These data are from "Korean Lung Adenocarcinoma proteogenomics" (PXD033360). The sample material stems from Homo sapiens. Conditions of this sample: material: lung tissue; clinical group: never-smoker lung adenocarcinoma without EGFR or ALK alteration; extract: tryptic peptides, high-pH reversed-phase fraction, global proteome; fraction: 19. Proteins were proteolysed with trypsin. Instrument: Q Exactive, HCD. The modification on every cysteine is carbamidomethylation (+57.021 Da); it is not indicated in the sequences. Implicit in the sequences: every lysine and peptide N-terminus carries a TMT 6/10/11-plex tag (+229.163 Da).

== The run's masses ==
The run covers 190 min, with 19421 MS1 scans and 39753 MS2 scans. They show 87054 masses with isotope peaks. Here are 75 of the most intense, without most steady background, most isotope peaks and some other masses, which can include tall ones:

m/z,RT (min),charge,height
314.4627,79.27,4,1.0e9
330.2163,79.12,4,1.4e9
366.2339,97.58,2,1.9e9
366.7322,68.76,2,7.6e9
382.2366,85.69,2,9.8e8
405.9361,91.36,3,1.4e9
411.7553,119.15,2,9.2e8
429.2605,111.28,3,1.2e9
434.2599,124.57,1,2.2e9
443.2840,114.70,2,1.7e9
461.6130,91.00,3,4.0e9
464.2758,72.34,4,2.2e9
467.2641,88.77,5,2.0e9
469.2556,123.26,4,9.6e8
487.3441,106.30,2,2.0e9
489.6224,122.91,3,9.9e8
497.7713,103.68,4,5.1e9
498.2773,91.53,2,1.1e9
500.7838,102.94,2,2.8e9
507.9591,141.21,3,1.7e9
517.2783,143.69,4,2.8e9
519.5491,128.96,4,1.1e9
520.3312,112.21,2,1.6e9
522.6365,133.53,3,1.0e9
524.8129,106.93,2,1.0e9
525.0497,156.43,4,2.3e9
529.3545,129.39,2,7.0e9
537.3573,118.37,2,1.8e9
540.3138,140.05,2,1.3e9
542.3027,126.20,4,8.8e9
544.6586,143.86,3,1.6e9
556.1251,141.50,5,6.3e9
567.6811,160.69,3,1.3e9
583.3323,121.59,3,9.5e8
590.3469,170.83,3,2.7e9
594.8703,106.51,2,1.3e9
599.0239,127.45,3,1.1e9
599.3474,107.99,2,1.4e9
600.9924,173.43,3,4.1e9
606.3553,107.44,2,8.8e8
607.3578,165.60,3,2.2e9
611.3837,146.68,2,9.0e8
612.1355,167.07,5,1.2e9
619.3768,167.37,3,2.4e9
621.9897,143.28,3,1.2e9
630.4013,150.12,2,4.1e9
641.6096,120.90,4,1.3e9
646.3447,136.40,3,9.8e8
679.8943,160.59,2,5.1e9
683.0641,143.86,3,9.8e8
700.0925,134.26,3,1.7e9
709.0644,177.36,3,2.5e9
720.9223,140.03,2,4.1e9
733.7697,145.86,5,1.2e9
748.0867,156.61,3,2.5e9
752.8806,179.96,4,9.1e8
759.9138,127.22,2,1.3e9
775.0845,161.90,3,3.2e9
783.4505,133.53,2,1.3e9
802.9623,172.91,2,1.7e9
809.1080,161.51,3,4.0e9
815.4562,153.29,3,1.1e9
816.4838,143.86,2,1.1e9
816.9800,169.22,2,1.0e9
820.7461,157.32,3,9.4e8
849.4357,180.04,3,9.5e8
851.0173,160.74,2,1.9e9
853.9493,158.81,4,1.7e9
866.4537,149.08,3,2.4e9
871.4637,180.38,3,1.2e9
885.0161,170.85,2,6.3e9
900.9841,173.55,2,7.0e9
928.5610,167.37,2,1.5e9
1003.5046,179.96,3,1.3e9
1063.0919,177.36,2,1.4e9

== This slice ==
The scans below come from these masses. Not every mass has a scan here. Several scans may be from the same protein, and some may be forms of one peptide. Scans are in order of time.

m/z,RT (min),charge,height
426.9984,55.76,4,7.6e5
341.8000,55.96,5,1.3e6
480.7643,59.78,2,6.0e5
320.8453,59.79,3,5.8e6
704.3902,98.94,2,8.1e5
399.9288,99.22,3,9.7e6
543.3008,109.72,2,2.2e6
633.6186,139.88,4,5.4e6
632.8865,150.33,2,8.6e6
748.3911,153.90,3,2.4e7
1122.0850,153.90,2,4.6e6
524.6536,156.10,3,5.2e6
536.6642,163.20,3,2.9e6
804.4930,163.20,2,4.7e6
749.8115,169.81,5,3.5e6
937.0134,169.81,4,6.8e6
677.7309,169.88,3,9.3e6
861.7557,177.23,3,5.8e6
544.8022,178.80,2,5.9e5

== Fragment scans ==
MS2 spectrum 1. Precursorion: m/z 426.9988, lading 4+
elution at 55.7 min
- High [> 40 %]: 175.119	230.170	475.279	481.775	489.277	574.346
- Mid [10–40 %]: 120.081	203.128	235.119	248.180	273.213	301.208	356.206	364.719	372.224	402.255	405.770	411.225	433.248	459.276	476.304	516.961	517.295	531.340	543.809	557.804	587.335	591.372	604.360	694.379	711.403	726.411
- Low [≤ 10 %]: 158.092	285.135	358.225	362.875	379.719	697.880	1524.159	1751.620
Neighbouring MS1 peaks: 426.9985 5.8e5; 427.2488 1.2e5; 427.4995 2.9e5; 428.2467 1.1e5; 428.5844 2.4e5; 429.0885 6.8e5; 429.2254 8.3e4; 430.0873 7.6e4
Peptide call: ATGQRPHHFLRR (very high, 99%)
From: Tryptophan--tRNA ligase, cytoplasmic (WARS1, P23381)
Matched peaks:
175.119 y1
591.372 y4
364.719 y5++
433.248 y6++
481.775 y7++
301.208 b1
402.255 b2
459.276 b3
587.335 b4
372.224 b5++
489.277 b7++
557.804 b8++
158.092 y1-NH3
574.346 y4-NH3
711.403 y5-NH3
356.206 y5-NH3++
694.379 y11-NH3++
726.411 b5-NH3
273.213 a1
235.119 int. PH
285.135 int. HF
120.081 F immonium
230.170 cleaved tag

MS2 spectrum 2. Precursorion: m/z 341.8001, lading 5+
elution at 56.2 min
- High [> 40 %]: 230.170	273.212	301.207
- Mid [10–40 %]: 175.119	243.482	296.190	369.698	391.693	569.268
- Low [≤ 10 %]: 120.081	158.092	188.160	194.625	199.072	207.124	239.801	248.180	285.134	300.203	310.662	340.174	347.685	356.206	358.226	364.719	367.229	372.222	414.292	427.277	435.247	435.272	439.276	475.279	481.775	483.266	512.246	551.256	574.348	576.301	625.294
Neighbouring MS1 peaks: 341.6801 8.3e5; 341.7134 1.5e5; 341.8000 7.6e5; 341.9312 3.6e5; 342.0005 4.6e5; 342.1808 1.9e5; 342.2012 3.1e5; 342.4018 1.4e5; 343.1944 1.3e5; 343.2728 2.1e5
The same neutral mass as scan 1, in a different charge state and at about the same time. The peaks in common include scan 1's b1, b5++, y1, y5++ and y7++.
Peptide call: ATGQRPHHFLRR (very high, 99%)
From: Tryptophan--tRNA ligase, cytoplasmic (WARS1, P23381)
Matched peaks:
175.119 y1
296.190 y4++
364.719 y5++
243.482 y5+++
481.775 y7++
435.247 y10+++
301.207 b1
372.222 b5++
158.092 y1-NH3
427.277 y3-NH3
574.348 y4-NH3
356.206 y5-NH3++
273.212 a1
285.134 int. HF
120.081 F immonium
230.170 cleaved tag

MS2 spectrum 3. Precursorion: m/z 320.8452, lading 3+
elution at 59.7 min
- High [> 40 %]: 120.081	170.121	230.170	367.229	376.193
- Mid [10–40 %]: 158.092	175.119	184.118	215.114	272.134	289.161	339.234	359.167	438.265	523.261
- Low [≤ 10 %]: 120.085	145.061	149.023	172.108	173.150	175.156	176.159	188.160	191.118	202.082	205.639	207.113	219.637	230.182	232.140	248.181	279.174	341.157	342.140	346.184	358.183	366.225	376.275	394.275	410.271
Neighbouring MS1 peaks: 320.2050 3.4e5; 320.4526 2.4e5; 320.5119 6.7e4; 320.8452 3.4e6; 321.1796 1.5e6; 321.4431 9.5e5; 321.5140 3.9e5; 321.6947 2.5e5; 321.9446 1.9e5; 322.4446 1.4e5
Peptide call: HAFSGGR (very high, 99%)
From: Tryptophan--tRNA ligase, cytoplasmic (WARS1, P23381)
Matched peaks:
175.119 y1
232.140 y2
289.161 y3
376.193 y4
523.261 y5
367.229 b1
184.118 b1++
438.265 b2
219.637 b2++
158.092 y1-NH3
215.114 y2-NH3
272.134 y3-NH3
358.183 y4-H2O
359.167 y4-NH3
339.234 a1
410.271 a2
145.061 int. SG
202.082 int. SGG
120.081 F immonium
230.170 cleaved tag

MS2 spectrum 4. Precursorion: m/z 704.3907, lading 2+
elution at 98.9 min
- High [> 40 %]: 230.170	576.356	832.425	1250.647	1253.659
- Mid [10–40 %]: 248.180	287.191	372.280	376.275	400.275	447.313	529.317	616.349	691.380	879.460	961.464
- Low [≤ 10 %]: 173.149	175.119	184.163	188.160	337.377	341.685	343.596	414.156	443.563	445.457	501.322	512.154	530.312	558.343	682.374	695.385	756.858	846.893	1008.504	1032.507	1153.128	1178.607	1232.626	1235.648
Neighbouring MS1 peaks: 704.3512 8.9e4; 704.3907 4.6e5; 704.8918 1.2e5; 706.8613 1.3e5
Peptide call: GIESTDEAK (very high, 99%)
From: Conserved oligomeric Golgi complex subunit 4 (COG4, Q9H9E3)
Matched peaks:
376.275 y1
447.313 y2
576.356 y3
691.380 y4
879.460 y6
1008.504 y7
287.191 b1
400.275 b2
529.317 b3
616.349 b4
832.425 b6
961.464 b7
1032.507 b8
558.343 y3-H2O
372.280 a2
501.322 a3
695.385 parent-H2O++
230.170 cleaved tag

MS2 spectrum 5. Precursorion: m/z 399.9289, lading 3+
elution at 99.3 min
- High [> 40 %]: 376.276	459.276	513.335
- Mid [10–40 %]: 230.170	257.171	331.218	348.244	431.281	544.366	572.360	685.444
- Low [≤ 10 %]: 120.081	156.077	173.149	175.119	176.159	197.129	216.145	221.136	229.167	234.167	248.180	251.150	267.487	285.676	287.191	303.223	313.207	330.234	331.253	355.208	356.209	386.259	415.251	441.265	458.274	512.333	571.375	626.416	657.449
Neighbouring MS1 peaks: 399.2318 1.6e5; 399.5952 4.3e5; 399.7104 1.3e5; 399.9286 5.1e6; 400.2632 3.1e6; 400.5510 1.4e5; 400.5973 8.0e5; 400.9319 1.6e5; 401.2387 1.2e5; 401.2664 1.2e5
Peptide call: SAALLHK (low, 55%)
From: Zinc finger ZZ-type and EF-hand domain-containing protein 1 (ZZEF1, O43149), if the peptide is right
Matched peaks:
376.276 y1
513.335 y2
257.171 y2++
626.416 y3
459.276 b3
572.360 b4
685.444 b5
441.265 b3-H2O
431.281 a3
544.366 a4
657.449 a5
251.150 int. LH
230.170 cleaved tag

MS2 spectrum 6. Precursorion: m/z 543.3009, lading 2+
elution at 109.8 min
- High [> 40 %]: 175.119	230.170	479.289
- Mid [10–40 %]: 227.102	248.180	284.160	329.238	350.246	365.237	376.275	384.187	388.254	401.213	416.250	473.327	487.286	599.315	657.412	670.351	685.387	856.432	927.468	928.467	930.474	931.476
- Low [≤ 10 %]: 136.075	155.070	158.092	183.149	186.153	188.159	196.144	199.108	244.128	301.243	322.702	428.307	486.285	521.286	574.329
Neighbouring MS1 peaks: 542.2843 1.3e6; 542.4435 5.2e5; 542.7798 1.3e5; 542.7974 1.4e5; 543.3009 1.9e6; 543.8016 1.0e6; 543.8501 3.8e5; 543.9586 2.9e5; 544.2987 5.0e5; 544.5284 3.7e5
Peptide call: WAPTPER (high, 85%)
From: mRNA (2'-O-methyladenosine-N(6)-)-methyltransferase (PCIF1, Q9H4Z3)
Matched peaks:
175.119 y1
401.213 y3
599.315 y5
670.351 y6
416.250 b1
487.286 b2
685.387 b4
158.092 y1-NH3
384.187 y3-NH3
388.254 a1
230.170 cleaved tag

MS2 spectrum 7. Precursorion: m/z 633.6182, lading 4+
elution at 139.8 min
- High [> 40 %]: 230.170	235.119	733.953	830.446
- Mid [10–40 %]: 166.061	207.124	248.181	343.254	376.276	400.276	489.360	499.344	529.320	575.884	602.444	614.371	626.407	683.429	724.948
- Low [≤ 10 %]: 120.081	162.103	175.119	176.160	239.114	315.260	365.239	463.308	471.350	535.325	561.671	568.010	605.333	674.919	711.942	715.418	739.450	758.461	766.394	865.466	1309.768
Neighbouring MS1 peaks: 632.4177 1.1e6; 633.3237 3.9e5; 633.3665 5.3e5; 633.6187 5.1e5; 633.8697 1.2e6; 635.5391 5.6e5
Peptide call: none found

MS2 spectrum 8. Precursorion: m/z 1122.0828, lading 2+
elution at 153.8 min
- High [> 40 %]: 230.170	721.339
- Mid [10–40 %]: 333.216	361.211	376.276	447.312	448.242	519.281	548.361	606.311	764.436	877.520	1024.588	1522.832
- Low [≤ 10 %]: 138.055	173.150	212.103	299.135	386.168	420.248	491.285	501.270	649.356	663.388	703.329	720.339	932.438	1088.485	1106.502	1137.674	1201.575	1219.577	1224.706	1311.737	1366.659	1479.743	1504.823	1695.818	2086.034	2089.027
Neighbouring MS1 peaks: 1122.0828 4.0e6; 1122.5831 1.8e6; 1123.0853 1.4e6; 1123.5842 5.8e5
Peptide call: MSASDPNSSIFLTDTAK (very high, 99%)
From: Tryptophan--tRNA ligase, cytoplasmic (WARS1, P23381)
Matched peaks:
376.276 y1
447.312 y2
548.361 y3
663.388 y4
764.436 y5
877.520 y6
1024.588 y7
1137.674 y8
1224.706 y9
1311.737 y10
1522.832 y12
361.211 b1
448.242 b2
519.281 b3
606.311 b4
721.339 b5
932.438 b7
1106.502 b9
1219.577 b10
1366.659 b11
1479.743 b12
1695.818 b14
1504.823 y12-H2O
501.270 b3-H2O
703.329 b5-H2O
1088.485 b9-H2O
1201.575 b10-H2O
333.216 a1
420.248 a2
491.285 a3
212.103 int. PN
299.135 int. PNS
386.168 int. PNSS
230.170 cleaved tag

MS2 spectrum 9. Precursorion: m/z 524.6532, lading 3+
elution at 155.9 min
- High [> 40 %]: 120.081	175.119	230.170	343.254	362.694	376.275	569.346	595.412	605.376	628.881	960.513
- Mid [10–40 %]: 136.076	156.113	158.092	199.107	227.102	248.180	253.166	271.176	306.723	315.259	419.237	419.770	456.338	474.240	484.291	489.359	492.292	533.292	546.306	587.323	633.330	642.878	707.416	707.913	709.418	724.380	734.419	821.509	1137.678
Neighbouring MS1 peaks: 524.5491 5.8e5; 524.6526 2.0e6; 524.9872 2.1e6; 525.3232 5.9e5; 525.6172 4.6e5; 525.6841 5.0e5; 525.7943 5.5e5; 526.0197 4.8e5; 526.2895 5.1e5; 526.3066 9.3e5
Peptide call: ILRPEELGFLR (very high, 99%)
From: ATP-dependent RNA helicase DDX18 (DDX18, Q9NVP1)
Matched peaks:
175.119 y1
492.292 y4
605.376 y5
734.419 y6
960.513 y8
343.254 b1
456.338 b2
306.723 b3++
419.770 b5++
484.291 b6++
1137.678 b8
569.346 b8++
642.878 b9++
158.092 y1-NH3
271.176 y2-NH3
595.412 b3-NH3
821.509 b5-NH3
315.259 a1
199.107 int. PE-CO
227.102 int. PE
120.081 F immonium
230.170 cleaved tag

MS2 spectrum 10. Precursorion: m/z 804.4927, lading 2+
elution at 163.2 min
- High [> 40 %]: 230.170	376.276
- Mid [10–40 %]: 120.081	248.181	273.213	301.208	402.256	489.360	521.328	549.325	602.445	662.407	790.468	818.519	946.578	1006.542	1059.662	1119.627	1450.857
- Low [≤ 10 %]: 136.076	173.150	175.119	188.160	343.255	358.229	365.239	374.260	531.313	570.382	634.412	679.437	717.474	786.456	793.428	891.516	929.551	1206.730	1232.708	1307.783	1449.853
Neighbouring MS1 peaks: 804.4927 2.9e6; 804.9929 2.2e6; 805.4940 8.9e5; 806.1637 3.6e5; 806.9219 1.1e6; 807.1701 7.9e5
Peptide call: ATFLQTDLLK (very high, 99%)
From: Zinc finger ZZ-type and EF-hand domain-containing protein 1 (ZZEF1, O43149)
Matched peaks:
376.276 y1
489.360 y2
602.445 y3
717.474 y4
818.519 y5
946.578 y6
1059.662 y7
1206.730 y8
1307.783 y9
301.208 b1
402.256 b2
549.325 b3
662.407 b4
790.468 b5
891.516 b6
1006.542 b7
1119.627 b8
1232.708 b9
929.551 y6-NH3
531.313 b3-H2O
273.213 a1
374.260 a2
521.328 a3
634.412 a4
120.081 F immonium
230.170 cleaved tag

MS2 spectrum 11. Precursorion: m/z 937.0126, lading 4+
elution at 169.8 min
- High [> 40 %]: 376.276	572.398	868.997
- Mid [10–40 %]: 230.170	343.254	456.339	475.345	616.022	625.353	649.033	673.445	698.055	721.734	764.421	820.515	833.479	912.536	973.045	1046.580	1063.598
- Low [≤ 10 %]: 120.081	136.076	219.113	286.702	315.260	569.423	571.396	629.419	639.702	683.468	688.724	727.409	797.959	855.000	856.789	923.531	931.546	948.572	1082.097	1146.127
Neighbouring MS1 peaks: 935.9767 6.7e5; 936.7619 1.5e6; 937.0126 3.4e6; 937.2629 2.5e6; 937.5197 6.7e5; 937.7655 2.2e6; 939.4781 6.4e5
Peptide call: LLLNNDNLLREGAAHAFAQYNLDQFTPVK picked at isotope +1 (high, 95%)
From: F-actin-capping protein subunit alpha-2 (CAPZA2, P47755)
Matched peaks:
376.276 y1
475.345 y2
572.398 y3
286.702 y3++
673.445 y4
820.515 y5
948.572 y6
1063.598 y7
343.254 b1
456.339 b2
569.423 b3
683.468 b4
912.536 b6
797.959 b12++
833.479 b13++
868.997 b14++
625.353 b15+++
973.045 b16++
649.033 b16+++
1046.580 b17++
698.055 b17+++
1082.097 b18++
721.734 b18+++
1146.127 b19++
764.421 b19+++
856.789 b21+++
931.546 y6-NH3
315.260 a1
219.113 int. AF
120.081 F immonium
136.076 Y immonium
230.170 cleaved tag

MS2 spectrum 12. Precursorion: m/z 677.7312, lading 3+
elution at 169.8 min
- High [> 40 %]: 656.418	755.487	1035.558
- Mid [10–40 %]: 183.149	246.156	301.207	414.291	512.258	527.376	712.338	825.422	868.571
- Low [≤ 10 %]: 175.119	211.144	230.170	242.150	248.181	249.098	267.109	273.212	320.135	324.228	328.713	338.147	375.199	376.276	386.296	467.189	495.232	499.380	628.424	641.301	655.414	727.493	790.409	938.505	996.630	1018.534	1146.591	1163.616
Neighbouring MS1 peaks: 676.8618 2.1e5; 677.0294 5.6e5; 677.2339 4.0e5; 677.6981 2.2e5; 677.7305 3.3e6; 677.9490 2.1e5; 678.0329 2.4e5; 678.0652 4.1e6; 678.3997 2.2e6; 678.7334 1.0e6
Peptide call: ALIEVLQPLIAEHQ[Deamidated]AR (very high, 99%)
From: Tryptophan--tRNA ligase, cytoplasmic (WARS1, P23381)
Matched peaks:
175.119 y1
246.156 y2
375.199 y3
512.258 y4
641.301 y5
712.338 y6
825.422 y7
938.505 y8
1035.558 y9
1163.616 y10
301.207 b1
414.291 b2
527.376 b3
656.418 b4
755.487 b5
868.571 b6
996.630 b7
495.232 y4-NH3
1018.534 y9-NH3
1146.591 y10-NH3
273.212 a1
386.296 a2
499.380 a3
628.424 a4
727.493 a5
183.149 int. PL-CO
211.144 int. PL
242.150 int. LQ
249.098 int. EH-H2O
267.109 int. EH
320.135 int. AEH-H2O
324.228 int. PLI
338.147 int. AEH
467.189 int. AEHQ[Deamidated]
230.170 cleaved tag

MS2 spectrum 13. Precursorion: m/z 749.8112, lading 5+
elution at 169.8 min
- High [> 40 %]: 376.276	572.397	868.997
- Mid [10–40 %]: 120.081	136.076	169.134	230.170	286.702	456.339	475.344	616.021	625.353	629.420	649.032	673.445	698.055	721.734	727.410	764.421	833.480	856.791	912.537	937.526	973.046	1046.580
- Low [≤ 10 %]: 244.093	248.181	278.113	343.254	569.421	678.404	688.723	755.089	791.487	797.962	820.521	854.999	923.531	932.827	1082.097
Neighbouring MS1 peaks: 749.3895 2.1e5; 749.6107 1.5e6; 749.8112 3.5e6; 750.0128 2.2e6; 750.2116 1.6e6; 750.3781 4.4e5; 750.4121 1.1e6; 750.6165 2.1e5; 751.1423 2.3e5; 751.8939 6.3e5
Peptide call: LLLNNDNLLREGAAHAFAQYNLDQFTPVK picked at isotope +1 (high, 95%)
From: F-actin-capping protein subunit alpha-2 (CAPZA2, P47755)
Matched peaks:
376.276 y1
475.344 y2
572.397 y3
286.702 y3++
673.445 y4
820.521 y5
343.254 b1
456.339 b2
569.421 b3
912.537 b6
797.962 b12++
833.480 b13++
868.997 b14++
937.526 b15++
625.353 b15+++
973.046 b16++
649.032 b16+++
1046.580 b17++
698.055 b17+++
1082.097 b18++
721.734 b18+++
764.421 b19+++
856.791 b21+++
932.827 b23+++
244.093 int. DQ
278.113 int. YN
120.081 F immonium
136.076 Y immonium
230.170 cleaved tag

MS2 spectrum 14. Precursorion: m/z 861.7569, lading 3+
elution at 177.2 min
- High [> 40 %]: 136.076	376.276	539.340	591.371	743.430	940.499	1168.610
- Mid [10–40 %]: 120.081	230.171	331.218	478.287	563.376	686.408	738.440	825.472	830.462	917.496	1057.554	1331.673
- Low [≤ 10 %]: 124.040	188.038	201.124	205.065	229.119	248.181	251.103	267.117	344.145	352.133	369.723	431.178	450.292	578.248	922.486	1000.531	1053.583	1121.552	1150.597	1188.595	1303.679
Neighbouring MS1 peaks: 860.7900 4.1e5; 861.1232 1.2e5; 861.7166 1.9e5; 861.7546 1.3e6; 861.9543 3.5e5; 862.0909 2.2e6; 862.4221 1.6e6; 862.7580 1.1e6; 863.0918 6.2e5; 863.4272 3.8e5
Peptide call: TFIFSDLDYMGM[Oxidation]SSGFYK (high, 95%)
From: Tryptophan--tRNA ligase, cytoplasmic (WARS1, P23381)
Matched peaks:
376.276 y1
539.340 y2
686.408 y3
743.430 y4
830.462 y5
917.496 y6
1121.552 y8
331.218 b1
478.287 b2
591.371 b3
738.440 b4
825.472 b5
940.499 b6
1053.583 b7
1168.610 b8
1331.673 b9
1000.531 y7-CH4SO
1057.554 y8-CH4SO
1188.595 y9-CH4SO
922.486 b6-H2O
1150.597 b8-H2O
450.292 a2
563.376 a3
1303.679 a9
201.124 int. DL-CO
205.065 int. GM[Oxidation]
229.119 int. DL
344.145 int. DLD
352.133 int. YMG
431.178 int. SDLD
120.081 F immonium
136.076 Y immonium
230.171 cleaved tag

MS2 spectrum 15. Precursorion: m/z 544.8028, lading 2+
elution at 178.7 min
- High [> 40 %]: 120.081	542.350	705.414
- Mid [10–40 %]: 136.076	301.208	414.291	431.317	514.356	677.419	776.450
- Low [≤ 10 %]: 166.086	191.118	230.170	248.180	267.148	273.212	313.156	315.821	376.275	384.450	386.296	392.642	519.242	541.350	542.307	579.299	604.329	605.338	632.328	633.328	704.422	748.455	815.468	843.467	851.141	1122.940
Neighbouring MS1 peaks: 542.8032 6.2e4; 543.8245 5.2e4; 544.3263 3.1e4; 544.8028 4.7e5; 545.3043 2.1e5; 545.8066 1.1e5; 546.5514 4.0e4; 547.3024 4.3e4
Peptide call: ALQYAFF (very high, 98%)
From: Peroxisomal bifunctional enzyme (EHHADH, Q08426)
Matched peaks:
166.086 y1
313.156 y2
301.208 b1
414.291 b2
542.350 b3
705.414 b4
776.450 b5
273.212 a1
386.296 a2
514.356 a3
677.419 a4
748.455 a5
120.081 F immonium
136.076 Y immonium
230.170 cleaved tag

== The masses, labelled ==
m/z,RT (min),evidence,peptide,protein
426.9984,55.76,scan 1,ATGQRPHHFLRR,WARS1
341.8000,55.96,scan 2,ATGQRPHHFLRR,WARS1
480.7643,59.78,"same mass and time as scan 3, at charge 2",HAFSGGR,WARS1
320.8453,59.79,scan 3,HAFSGGR,WARS1
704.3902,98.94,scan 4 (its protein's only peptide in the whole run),GIESTDEAK,COG4 (rests on one peptide)
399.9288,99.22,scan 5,SAALLHK (uncertain),"ZZEF1, if the peptide is right"
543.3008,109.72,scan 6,WAPTPER,PCIF1
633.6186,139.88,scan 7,not assigned,-
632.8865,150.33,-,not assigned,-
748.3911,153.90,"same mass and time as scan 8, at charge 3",MSASDPNSSIFLTDTAK,WARS1
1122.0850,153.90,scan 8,MSASDPNSSIFLTDTAK,WARS1
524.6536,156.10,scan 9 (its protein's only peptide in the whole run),ILRPEELGFLR,DDX18 (rests on one peptide)
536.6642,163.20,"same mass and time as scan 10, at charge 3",ATFLQTDLLK,ZZEF1
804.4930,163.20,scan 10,ATFLQTDLLK,ZZEF1
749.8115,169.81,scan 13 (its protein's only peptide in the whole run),LLLNNDNLLREGAAHAFAQYNLDQFTPVK picked at isotope +1,CAPZA2 (rests on one peptide)
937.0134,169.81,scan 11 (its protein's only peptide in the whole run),LLLNNDNLLREGAAHAFAQYNLDQFTPVK picked at isotope +1,CAPZA2 (rests on one peptide)
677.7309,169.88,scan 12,ALIEVLQPLIAEHQ[Deamidated]AR,WARS1
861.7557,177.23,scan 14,TFIFSDLDYMGM[Oxidation]SSGFYK,WARS1
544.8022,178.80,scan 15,ALQYAFF,EHHADH

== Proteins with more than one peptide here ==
- Scans 1, 2, 3, 8, 12 and 14: 5 peptides of Tryptophan--tRNA ligase, cytoplasmic (WARS1, P23381). These scans cover residues 123-134, 232-249, 350-366, 375-381 and 433-448 of its 471 residues.